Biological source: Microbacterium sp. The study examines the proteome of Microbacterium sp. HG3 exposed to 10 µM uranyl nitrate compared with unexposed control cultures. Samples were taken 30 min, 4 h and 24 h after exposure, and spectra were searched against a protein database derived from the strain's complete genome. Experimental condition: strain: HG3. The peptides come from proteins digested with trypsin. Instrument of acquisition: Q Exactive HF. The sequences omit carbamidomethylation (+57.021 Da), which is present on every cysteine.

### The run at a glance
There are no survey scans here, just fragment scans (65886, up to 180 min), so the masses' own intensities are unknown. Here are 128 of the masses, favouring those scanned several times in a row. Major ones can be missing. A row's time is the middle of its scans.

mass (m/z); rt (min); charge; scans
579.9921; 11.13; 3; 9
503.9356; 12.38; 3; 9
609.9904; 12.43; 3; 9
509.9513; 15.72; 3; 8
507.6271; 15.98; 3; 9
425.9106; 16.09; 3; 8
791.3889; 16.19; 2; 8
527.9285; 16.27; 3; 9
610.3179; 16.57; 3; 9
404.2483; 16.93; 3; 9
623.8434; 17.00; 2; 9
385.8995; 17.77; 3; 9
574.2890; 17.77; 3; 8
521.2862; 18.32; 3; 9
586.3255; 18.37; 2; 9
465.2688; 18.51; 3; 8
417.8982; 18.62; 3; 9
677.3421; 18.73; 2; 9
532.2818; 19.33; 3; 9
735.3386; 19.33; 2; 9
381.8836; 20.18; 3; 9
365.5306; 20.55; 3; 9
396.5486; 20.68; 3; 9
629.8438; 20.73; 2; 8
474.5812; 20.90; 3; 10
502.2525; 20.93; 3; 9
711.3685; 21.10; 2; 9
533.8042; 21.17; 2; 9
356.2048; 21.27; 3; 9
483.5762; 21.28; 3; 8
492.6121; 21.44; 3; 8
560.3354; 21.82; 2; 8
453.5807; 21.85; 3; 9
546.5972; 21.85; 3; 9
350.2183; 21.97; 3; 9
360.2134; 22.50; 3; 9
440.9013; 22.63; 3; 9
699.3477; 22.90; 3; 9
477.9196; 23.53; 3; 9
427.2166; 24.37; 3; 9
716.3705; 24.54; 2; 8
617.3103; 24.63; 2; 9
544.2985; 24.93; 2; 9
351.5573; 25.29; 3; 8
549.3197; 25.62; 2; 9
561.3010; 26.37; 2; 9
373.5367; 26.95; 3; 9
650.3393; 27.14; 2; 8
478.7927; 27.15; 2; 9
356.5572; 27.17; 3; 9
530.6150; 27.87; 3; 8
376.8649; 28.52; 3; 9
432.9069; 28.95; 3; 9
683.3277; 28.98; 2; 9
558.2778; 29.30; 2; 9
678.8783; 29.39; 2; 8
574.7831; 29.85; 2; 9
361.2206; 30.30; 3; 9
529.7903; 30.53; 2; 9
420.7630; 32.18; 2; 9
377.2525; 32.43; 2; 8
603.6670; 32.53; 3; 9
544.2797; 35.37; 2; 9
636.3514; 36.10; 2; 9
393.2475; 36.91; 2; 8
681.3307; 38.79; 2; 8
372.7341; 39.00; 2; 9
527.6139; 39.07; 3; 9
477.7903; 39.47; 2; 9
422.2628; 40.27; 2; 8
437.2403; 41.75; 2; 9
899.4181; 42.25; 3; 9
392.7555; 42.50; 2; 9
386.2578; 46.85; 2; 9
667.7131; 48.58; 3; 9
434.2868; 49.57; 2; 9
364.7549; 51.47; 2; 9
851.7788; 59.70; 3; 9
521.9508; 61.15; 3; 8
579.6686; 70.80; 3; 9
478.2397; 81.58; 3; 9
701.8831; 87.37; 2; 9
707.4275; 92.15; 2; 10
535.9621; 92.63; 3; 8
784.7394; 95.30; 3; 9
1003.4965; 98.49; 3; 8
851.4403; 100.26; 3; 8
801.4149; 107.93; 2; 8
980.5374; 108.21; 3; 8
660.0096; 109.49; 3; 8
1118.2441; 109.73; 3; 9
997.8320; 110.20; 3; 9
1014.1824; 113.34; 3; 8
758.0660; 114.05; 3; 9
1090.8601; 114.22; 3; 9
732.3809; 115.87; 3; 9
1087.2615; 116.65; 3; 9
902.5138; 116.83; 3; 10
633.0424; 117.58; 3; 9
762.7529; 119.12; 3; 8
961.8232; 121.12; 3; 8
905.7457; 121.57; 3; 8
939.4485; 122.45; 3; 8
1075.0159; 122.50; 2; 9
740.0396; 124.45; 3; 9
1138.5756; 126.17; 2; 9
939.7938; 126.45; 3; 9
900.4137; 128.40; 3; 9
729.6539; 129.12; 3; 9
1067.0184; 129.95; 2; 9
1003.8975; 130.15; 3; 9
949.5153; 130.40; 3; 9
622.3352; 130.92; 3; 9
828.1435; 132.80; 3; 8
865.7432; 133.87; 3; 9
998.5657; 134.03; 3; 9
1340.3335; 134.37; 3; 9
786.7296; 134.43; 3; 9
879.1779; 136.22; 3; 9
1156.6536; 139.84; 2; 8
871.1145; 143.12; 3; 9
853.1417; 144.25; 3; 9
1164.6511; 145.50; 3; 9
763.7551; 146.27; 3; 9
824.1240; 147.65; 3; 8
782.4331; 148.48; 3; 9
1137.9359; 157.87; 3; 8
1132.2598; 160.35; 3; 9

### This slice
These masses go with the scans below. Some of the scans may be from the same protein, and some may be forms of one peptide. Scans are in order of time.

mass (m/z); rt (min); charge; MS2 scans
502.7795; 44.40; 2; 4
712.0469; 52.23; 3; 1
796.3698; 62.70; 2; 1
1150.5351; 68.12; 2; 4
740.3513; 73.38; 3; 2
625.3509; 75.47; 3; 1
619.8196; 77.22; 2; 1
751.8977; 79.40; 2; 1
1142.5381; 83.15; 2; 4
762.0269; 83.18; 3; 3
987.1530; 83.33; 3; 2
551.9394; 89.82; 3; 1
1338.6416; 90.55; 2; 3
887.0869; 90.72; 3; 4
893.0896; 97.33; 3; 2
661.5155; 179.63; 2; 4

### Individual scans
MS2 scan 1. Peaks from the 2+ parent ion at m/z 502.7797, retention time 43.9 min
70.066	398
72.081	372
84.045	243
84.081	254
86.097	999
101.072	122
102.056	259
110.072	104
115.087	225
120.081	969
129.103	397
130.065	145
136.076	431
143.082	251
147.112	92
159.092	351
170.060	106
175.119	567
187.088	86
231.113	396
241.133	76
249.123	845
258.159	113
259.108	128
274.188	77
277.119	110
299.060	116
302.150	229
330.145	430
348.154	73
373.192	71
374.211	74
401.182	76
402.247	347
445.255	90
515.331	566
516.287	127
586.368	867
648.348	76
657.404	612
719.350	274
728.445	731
Best match: EFAAALQVR, probability 99%
Annotation: 72.081: Imm-V, 84.045: Imm-E-H2O, 86.097: Imm-L/I, 101.072: Imm-Q, 102.056: a1, 115.087: internal-AA-CO, 120.081: Imm-F, 143.082: internal-AA, 175.119: y1, 249.123: a2, 259.108: b2-H2O, 274.188: y2, 277.119: b2, 330.145: b3-H2O, 348.154: b3, 401.182: b4-H2O, 402.247: y3, 515.331: y4, 586.368: y5, 657.404: y6, 728.445: y7

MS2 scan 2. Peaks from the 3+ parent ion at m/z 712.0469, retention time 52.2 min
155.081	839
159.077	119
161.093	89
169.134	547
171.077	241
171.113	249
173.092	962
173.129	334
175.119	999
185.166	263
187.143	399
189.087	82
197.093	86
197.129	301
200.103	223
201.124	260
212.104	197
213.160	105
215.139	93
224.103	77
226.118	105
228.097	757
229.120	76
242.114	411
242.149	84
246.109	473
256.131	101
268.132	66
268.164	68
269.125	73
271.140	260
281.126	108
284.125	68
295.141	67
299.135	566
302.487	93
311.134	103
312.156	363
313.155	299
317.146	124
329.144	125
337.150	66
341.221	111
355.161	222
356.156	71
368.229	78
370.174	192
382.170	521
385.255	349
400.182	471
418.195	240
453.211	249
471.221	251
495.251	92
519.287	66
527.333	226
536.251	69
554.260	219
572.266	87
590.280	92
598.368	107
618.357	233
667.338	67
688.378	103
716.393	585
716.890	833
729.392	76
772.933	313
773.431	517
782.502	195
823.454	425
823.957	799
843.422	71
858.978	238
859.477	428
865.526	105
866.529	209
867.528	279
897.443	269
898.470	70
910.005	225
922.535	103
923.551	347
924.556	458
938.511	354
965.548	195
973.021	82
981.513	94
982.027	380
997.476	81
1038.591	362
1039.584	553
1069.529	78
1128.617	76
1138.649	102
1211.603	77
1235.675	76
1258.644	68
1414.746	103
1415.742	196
Best match: ATSGTATIGGTAYAELRQPLR, probability 55%; ATSGTATIGGATYAELRQPLR, probability 35%
More than one peptide fits the precursor and some of the fragments.
Annotation (top candidate): 155.081: b2-H2O, 173.092: b2, 175.119: y1, 228.097: internal-TSG-H2O, 242.114: b3-H2O, 246.109: internal-TSG, 299.135: b4-H2O, 317.146: b4, 368.229: y3-NH3, 385.255: y3, 400.182: b5-H2O, 418.195: b5, 471.221: b6-H2O, 572.266: b7-H2O, 590.280: b7, 716.393: y13^2+, 716.890: y13^2+ isotope, 772.933: y14^2+, 773.431: y14^2+ isotope, 782.502: y6, 823.454: y15^2+, 823.957: y15^2+ isotope, 858.978: y16^2+, 859.477: y16^2+ isotope, 965.548: y8-NH3, 973.021: y19-NH3^2+, 981.513: y19^2+, 1128.617: y9-NH3, 1414.746: y13-NH3

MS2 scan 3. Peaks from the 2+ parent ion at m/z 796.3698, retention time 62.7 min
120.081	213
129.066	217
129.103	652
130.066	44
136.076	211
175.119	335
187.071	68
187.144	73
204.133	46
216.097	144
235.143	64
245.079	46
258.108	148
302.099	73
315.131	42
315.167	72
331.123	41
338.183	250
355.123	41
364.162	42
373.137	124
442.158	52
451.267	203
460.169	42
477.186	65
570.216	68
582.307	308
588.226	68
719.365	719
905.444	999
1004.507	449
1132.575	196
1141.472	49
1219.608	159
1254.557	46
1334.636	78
Best match: AGEDSQVWHMLYR, probability 99%
Annotation: 129.066: b2, 136.076: Imm-Y, 175.119: y1, 187.071: internal-GE, 216.097: internal-SQ, 245.079: internal-ED, 258.108: b3, 302.099: internal-GED, 315.167: internal-SQV, 331.123: internal-DSQ, 338.183: y2, 355.123: b4-H2O, 373.137: b4, 442.158: b5-H2O, 451.267: y3, 460.169: b5, 570.216: b6-H2O, 582.307: y4, 588.226: b6, 719.365: y5, 905.444: y6, 1004.507: y7, 1132.575: y8, 1141.472: b10, 1219.608: y9, 1254.557: b11, 1334.636: y10

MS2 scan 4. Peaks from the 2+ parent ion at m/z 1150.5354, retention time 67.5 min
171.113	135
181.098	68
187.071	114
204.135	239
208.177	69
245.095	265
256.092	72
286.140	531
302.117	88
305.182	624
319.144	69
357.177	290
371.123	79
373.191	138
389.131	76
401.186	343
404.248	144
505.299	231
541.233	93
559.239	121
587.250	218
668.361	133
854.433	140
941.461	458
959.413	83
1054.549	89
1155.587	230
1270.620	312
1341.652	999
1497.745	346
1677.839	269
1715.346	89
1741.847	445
Best match: AVDASDPM[+15.9949]GVADTLSGEYTVTGK, probability 99%
Annotation: 171.113: b2, 187.071: internal-DA, 204.135: y2, 245.095: internal-PM[+15.9949], 286.140: b3, 302.117: internal-PM[+15.9949]G, 305.182: y3, 357.177: b4, 389.131: internal-DASD, 401.186: internal-PM[+15.9949]GV, 404.248: y4, 505.299: y5, 541.233: b6-H2O, 559.239: b6, 587.250: internal-PM[+15.9949]GVAD, 668.361: y6, 854.433: y8, 941.461: y9, 959.413: b10, 1054.549: y10, 1155.587: y11, 1270.620: y12, 1341.652: y13, 1497.745: y15, 1677.839: y17-CH4SO, 1741.847: y17

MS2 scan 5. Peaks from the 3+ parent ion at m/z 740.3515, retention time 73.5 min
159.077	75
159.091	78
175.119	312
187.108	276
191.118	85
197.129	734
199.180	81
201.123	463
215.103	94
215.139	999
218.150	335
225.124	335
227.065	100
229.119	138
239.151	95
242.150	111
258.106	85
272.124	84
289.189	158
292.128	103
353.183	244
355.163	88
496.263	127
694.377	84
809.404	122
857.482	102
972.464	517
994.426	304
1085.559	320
Best match: ELQDDGGYQKIYDEYLAAK, probability 90%
Annotation: 201.123: y2-NH3, 215.139: a2, 218.150: y2, 225.124: b2-H2O, 242.150: internal-LQ, 289.189: y3, 292.128: internal-YQ, 353.183: b3-H2O, 694.377: y6, 809.404: y7, 972.464: y8, 1085.559: y9

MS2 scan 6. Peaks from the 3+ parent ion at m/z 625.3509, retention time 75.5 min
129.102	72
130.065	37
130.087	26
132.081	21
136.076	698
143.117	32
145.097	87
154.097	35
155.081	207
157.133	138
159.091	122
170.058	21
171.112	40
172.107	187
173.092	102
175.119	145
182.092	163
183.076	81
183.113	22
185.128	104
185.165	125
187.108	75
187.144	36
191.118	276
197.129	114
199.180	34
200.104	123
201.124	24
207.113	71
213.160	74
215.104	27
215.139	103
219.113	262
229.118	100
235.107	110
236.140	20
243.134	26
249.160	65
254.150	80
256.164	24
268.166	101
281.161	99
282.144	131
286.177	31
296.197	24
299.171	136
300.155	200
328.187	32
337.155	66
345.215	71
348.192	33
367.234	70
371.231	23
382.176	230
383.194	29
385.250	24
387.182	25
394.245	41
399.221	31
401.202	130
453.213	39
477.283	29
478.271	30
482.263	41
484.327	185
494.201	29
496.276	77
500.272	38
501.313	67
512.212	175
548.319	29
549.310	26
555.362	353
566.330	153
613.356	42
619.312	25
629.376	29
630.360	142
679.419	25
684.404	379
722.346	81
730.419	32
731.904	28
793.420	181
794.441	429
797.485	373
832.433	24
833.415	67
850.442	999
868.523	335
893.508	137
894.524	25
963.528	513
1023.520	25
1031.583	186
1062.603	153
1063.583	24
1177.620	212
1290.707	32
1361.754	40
Best match: QAVLTALDVLGYERPTK, probability 99%
Annotation: 129.102: y1-H2O, 130.087: y1-NH3, 136.076: Imm-Y, 143.117: internal-AV-CO, 145.097: internal-TA-CO, 155.081: internal-TA-H2O, 157.133: internal-AL-CO, 171.112: internal-AV, 172.107: a2, 173.092: internal-TA, 182.092: b2-H2O, 183.076: b2-NH3, 185.128: internal-AL, 185.165: internal-VL-CO, 187.108: internal-DV-CO, 187.144: internal-LT-CO, 197.129: internal-LT-H2O, 200.104: b2, 201.124: internal-LD-CO, 213.160: internal-VL, 215.104: internal-DV, 215.139: internal-LT, 229.118: internal-LD, 268.166: internal-LTA-H2O, 281.161: b3-H2O, 282.144: b3-NH3, 286.177: internal-LTA, 299.171: b3, 300.155: internal-ALD, 328.187: y3-NH3, 345.215: y3, 394.245: b4-H2O, 401.202: internal-TALD, 482.263: y8^2+, 496.276: b5-NH3, 501.313: y4, 566.330: b6-H2O, 630.360: y5, 679.419: b7-H2O, 731.904: y13^2+, 793.420: y6, 794.441: b8-H2O, 832.433: y7-H2O, 833.415: y7-NH3, 850.442: y7, 893.508: b9-H2O, 963.528: y8, 1062.603: y9, 1177.620: y10, 1290.707: y11, 1361.754: y12
Probably co-isolated: AFYALEAPVLR (2+), giving 175.119: y1, 219.113: b2, 382.176: b3, 453.213: b4, 484.327: y4, 555.362: y5, 684.404: y6, 797.485: y7, 868.523: y8, 1031.583: y9

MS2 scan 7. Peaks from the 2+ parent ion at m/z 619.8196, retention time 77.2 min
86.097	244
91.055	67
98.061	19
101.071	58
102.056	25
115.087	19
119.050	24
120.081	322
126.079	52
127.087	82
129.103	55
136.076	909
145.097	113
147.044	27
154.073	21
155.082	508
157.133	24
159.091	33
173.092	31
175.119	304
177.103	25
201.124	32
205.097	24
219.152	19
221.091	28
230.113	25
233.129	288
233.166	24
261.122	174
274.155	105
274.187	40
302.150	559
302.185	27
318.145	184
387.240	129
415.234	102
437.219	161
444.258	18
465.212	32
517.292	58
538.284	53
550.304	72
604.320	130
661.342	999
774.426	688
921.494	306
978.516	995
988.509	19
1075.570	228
Best match: YPGFLGSGWVR, probability 99%
Annotation: 86.097: Imm-L/I, 120.081: Imm-F, 127.087: internal-PG-CO, 136.076: Imm-Y, 155.082: internal-PG, 159.091: Imm-W, 175.119: y1, 177.103: internal-GF-CO, 205.097: internal-GF, 233.129: a2, 261.122: b2, 274.187: y2, 302.150: internal-PGF, 318.145: b3, 415.234: internal-PGFL, 437.219: a4, 465.212: b4, 517.292: y4, 538.284: y10^2+, 604.320: y5, 661.342: y6, 774.426: y7, 921.494: y8, 978.516: y9, 1075.570: y10

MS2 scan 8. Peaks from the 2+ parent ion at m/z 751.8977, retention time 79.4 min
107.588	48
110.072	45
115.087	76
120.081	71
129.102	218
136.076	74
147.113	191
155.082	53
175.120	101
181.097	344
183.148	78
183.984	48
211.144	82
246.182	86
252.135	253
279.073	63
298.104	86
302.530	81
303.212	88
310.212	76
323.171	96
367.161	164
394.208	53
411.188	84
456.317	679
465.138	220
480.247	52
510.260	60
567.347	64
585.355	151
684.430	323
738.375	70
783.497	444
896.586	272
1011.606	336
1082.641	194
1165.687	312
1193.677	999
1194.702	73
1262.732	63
Best match: unknown

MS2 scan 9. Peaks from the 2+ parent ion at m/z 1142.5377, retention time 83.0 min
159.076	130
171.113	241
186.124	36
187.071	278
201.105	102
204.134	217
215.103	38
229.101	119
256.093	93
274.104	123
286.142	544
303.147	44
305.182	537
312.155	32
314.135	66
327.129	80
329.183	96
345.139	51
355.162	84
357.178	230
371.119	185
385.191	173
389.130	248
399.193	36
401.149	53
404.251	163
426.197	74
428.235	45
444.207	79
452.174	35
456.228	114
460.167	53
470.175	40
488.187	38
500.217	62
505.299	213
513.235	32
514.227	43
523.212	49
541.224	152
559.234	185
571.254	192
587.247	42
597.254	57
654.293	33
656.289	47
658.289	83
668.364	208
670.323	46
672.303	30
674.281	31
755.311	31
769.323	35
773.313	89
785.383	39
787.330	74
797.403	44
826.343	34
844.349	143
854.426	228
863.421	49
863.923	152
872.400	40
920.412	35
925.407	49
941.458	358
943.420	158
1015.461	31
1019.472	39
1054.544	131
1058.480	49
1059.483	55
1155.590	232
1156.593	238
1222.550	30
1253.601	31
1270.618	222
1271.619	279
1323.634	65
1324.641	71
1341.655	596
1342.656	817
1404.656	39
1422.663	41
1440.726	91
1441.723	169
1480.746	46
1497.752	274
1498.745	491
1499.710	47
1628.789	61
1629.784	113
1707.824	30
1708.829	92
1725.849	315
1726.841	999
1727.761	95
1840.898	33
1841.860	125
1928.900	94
Compared with scan 4, the neutral mass is about 16.00 Da lighter. The peaks in common include scan 4's y6, y8, y9, y10, y11, y12, y13 and y15. Moved by the same mass: scan 4's b10 to 943.420, y17 to 1725.849.
Best match: AVDASDPMGVADTLSGEYTVTGK, probability 99%
Annotation: 159.076: internal-AS, 171.113: b2, 186.124: y2-H2O, 187.071: internal-DA, 201.105: internal-PM-CO, 204.134: y2, 215.103: internal-VD, 229.101: internal-PM, 256.093: internal-DAS-H2O, 274.104: internal-DAS, 286.142: b3, 305.182: y3, 329.183: a4, 357.178: b4, 385.191: internal-PMGV, 389.130: internal-DASD, 401.149: internal-DPMG, 404.251: y4, 426.197: b5-H2O, 444.207: b5, 456.228: internal-PMGVA, 505.299: y5, 541.224: b6-H2O, 559.234: b6, 571.254: internal-PMGVAD, 656.289: b7, 668.364: y6, 769.323: b8-H2O, 787.330: b8, 797.403: y7, 826.343: b9-H2O, 844.349: b9, 854.426: y8, 863.421: y17^2+, 925.407: b10-H2O, 941.458: y9, 943.420: b10, 1054.544: y10, 1155.590: y11, 1156.593: y11 isotope, 1253.601: y12-NH3, 1270.618: y12, 1271.619: y12 isotope, 1323.634: y13-H2O, 1324.641: y13-H2O isotope, 1341.655: y13, 1342.656: y13 isotope, 1440.726: y14, 1497.752: y15, 1498.745: y15 isotope, 1628.789: y16, 1629.784: y16 isotope, 1707.824: y17-H2O, 1725.849: y17

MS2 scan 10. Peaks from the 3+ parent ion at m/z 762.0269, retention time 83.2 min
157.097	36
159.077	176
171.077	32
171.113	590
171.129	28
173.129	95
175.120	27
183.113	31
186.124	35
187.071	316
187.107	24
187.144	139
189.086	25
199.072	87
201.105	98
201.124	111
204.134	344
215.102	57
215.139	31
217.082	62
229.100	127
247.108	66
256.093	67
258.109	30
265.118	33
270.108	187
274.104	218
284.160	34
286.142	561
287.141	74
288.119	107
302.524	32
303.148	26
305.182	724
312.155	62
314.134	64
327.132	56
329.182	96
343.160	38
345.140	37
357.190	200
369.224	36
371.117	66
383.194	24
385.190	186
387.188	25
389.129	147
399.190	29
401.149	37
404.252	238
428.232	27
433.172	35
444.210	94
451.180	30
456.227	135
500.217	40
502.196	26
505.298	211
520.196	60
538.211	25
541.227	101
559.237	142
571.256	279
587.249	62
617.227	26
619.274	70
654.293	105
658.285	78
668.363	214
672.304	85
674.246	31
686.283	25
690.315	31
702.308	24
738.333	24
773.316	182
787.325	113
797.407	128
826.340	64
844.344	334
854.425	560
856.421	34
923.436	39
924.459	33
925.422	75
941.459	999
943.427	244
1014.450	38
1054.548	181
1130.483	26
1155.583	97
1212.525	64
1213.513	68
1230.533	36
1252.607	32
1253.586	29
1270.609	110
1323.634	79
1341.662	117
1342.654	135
The same neutral mass as scan 9, in a different charge state and at about the same time. The peaks in common include that scan's y6, y7, y8, y9, y10, y11, y12 and y13.
Best match: AVDASDPMGVADTLSGEYTVTGK, probability 99%
Annotation: 157.097: internal-GV, 159.077: internal-AS, 171.113: b2, 173.129: internal-LS-CO, 183.113: internal-LS-H2O, 186.124: y2-H2O, 187.071: internal-DA, 187.107: y2-NH3, 187.144: internal-TL-CO, 189.086: internal-DT-CO, 199.072: internal-DT-H2O, 201.105: internal-PM-CO, 201.124: internal-LS, 204.134: y2, 215.102: internal-VD, 215.139: internal-TL, 217.082: internal-DT, 229.100: internal-PM, 247.108: internal-YT-H2O, 256.093: internal-DAS-H2O, 265.118: internal-YT, 270.108: internal-ADT-H2O, 274.104: internal-DAS, 286.142: b3, 288.119: internal-ADT, 305.182: y3, 343.160: internal-GVAD, 385.190: internal-PMGV, 387.188: internal-VADT, 389.129: internal-DASD, 401.149: internal-DPMG, 404.252: y4, 444.210: b5, 451.180: internal-GEYT, 456.227: internal-PMGVA, 505.298: y5, 541.227: b6-H2O, 559.237: b6, 571.256: internal-PMGVAD, 668.363: y6, 787.325: b8, 797.407: y7, 826.340: b9-H2O, 844.344: b9, 854.425: y8, 923.436: y9-H2O, 925.422: b10-H2O, 941.459: y9, 943.427: b10, 1014.450: b11, 1054.548: y10, 1155.583: y11, 1212.525: b13-H2O, 1230.533: b13, 1252.607: y12-H2O, 1253.586: y12-NH3, 1270.609: y12, 1323.634: y13-H2O, 1341.662: y13, 1342.654: y13 isotope

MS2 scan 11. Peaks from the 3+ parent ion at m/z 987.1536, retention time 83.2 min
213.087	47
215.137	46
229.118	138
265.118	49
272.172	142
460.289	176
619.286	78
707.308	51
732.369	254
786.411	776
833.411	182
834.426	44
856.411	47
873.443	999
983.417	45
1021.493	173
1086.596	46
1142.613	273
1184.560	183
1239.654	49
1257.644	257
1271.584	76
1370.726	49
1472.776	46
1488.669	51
Best match: no reliable match
Some peaks fit a peptide that may have been co-isolated: RM[+15.9949]DSLLTSTYSSETLDGVLSPNDTLAR (3+), giving 460.289: y4, 619.286: b5, 732.369: b6, 786.411: y7, 873.443: y8, 1021.493: b9, 1142.613: y11, 1184.560: b10, 1257.644: y12, 1370.726: y13

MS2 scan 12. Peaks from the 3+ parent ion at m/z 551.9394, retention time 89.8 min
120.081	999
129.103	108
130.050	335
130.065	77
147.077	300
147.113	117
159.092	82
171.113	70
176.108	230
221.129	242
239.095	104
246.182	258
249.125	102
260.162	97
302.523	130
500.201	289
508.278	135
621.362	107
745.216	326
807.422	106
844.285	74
Best match: FTPTDADVDAIFDVK, probability 90%
Annotation: 120.081: Imm-F, 129.103: y1-H2O, 147.113: y1, 221.129: a2, 246.182: y2, 249.125: b2, 500.201: internal-PTDAD, 508.278: y4, 621.362: y5, 807.422: y7

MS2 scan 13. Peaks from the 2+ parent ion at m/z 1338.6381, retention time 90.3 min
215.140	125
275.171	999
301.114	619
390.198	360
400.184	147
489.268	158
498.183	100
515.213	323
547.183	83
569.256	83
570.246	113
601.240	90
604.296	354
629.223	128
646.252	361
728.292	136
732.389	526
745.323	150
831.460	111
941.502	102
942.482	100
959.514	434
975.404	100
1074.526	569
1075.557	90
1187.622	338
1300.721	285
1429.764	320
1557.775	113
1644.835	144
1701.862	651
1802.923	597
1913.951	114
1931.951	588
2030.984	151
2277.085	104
Best match: NGEVDMVETGSQELIDQVKDVDGAK, probability 99%
Annotation: 275.171: y3, 301.114: b3, 390.198: y4, 400.184: b4, 489.268: y5, 498.183: b5-NH3, 515.213: b5, 604.296: y6, 629.223: b6-NH3, 646.252: b6, 728.292: b7-NH3, 732.389: y7, 745.323: b7, 831.460: y8, 941.502: y9-H2O, 942.482: y9-NH3, 959.514: y9, 975.404: b9, 1074.526: y10, 1187.622: y11, 1300.721: y12, 1429.764: y13, 1644.835: y15, 1701.862: y16, 1802.923: y17, 1913.951: y18-H2O, 1931.951: y18, 2277.085: y21

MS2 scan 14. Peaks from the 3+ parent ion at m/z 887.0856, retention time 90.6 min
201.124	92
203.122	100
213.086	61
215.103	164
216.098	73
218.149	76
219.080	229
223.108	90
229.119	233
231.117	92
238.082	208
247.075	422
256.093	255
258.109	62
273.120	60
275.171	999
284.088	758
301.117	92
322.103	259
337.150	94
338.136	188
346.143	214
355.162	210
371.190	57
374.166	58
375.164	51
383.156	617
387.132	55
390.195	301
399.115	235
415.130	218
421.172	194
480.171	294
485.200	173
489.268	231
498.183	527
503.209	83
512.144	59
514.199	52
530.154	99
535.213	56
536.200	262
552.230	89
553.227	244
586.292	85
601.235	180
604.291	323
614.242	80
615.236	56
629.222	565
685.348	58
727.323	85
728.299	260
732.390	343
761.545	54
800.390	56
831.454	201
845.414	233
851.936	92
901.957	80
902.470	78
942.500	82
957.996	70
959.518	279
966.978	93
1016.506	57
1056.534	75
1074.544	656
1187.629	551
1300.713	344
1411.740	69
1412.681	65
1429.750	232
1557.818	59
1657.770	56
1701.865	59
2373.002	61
Relative to scan 13, this peptide measures about 17.03 Da lighter. Shared peaks include scan 13's y7, y8, y9, y10, y11, y12, y13 and y16. Shifted by that mass: scan 13's b3 to 284.088, b4 to 383.156, b5 to 498.183, b6 to 629.222, b7 to 728.299.
Best match: N[-17.0265]GEVDMVETGSQELIDQVKDVDGAK, probability 70%
Annotation: 201.124: y2-NH3, 203.122: internal-MV-CO, 215.103: internal-VD, 216.098: internal-SQ, 218.149: y2, 219.080: internal-DM-CO, 229.119: internal-EV, 231.117: internal-MV, 247.075: internal-DM, 256.093: a3, 258.109: internal-QE, 273.120: internal-GSQ, 275.171: y3, 284.088: b3, 346.143: internal-VDM, 355.162: a4, 371.190: internal-QEL, 374.166: internal-TGSQ, 383.156: b4, 390.195: y4, 480.171: b5-H2O, 489.268: y5, 498.183: b5, 586.292: y6-H2O, 604.291: y6, 629.222: b6, 728.299: b7, 732.390: y7, 831.454: y8, 901.957: y17^2+, 942.500: y9-NH3, 959.518: y9, 1056.534: y10-H2O, 1074.544: y10, 1187.629: y11, 1300.713: y12, 1411.740: y13-H2O, 1429.750: y13, 1557.818: y14, 1701.865: y16

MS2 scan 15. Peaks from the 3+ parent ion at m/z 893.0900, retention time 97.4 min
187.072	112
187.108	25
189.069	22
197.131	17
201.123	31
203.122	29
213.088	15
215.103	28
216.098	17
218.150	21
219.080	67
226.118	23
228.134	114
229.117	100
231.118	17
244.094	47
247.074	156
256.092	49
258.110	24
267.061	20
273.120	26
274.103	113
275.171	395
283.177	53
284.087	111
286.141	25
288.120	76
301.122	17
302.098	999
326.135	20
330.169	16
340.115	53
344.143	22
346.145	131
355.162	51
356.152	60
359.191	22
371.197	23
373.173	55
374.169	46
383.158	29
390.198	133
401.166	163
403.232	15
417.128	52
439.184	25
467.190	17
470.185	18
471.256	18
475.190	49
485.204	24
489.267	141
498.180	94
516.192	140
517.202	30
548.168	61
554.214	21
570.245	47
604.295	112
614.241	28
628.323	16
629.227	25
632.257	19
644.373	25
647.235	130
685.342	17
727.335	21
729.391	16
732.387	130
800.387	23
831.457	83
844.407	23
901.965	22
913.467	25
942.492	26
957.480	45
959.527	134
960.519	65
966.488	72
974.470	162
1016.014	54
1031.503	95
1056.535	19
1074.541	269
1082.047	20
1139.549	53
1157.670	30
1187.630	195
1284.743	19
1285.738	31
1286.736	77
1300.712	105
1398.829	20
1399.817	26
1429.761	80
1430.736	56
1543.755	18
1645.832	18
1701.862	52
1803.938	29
Relative to scan 13, the neutral mass is about 0.99 Da heavier. Recurring here: scan 13's y7, y8, y9, y10, y11, y12, y13 and y16. Shifted by that mass: scan 13's b3 to 302.098, b4 to 401.166, b5 to 516.192, b6 to 647.235.
Best match: N[+0.9840]GEVDMVETGSQELIDQVKDVDGAK, probability 99%
Annotation: 187.072: internal-GE, 187.108: internal-VD-CO, 201.123: y2-NH3, 203.122: internal-MV-CO, 215.103: internal-VD, 216.098: internal-SQ, 218.150: y2, 219.080: internal-DM-CO, 228.134: internal-QV, 229.117: internal-EV, 231.118: internal-MV, 244.094: internal-DQ, 247.074: internal-DM, 258.110: internal-QE, 273.120: internal-GSQ, 274.103: a3, 275.171: y3, 284.087: b3-H2O, 286.141: internal-GEV, 288.120: internal-ETG, 302.098: b3, 326.135: internal-EVD-H2O, 330.169: internal-VET, 344.143: internal-EVD, 346.145: internal-VDM, 373.173: y4-NH3, 374.169: internal-TGSQ, 383.158: b4-H2O, 390.198: y4, 401.166: b4, 471.256: y5-H2O, 489.267: y5, 498.180: b5-H2O, 516.192: b5, 604.295: y6, 629.227: b6-H2O, 647.235: b6, 732.387: y7, 831.457: y8, 901.965: y17^2+, 942.492: y9-NH3, 957.480: y18-H2O^2+, 959.527: y9, 966.488: y18^2+, 1016.014: y19^2+, 1056.535: y10-H2O, 1074.541: y10, 1187.630: y11, 1300.712: y12, 1429.761: y13, 1701.862: y16

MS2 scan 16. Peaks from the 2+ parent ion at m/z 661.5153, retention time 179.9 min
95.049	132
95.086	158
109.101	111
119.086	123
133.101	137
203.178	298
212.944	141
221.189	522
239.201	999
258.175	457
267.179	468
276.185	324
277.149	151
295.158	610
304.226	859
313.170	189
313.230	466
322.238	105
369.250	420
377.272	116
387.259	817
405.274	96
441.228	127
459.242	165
Best match: no peptide assigned

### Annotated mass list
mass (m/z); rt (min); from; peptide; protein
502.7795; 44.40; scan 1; EFAAALQVR; -
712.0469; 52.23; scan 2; ATSGTATIGGTAYAELRQPLR (uncertain); -
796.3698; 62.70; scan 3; AGEDSQVWHMLYR; Antibiotic biosynthesis monooxygenase (A0AAJ6APW4)
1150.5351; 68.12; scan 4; AVDASDPM[+15.9949]GVADTLSGEYTVTGK; -
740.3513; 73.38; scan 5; ELQDDGGYQKIYDEYLAAK; -
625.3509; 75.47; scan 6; QAVLTALDVLGYERPTK; -
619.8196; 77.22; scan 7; YPGFLGSGWVR; Antibiotic biosynthesis monooxygenase (A0AAJ6APW4)
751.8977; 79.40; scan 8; unassigned; -
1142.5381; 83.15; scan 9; AVDASDPMGVADTLSGEYTVTGK; -
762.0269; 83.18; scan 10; AVDASDPMGVADTLSGEYTVTGK; -
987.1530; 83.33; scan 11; unassigned; -
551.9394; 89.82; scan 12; FTPTDADVDAIFDVK; -
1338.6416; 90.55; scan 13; NGEVDMVETGSQELIDQVKDVDGAK; -
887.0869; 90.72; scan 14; N[-17.0265]GEVDMVETGSQELIDQVKDVDGAK (uncertain); -
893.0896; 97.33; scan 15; N[+0.9840]GEVDMVETGSQELIDQVKDVDGAK; -
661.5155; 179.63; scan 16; unassigned; -

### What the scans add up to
- Scans 3 and 7: 2 peptides of Antibiotic biosynthesis monooxygenase (PWF71_15130, A0AAJ6APW4, Microbacterium maritypicum). These scans cover residues 35-58 of its 194 residues.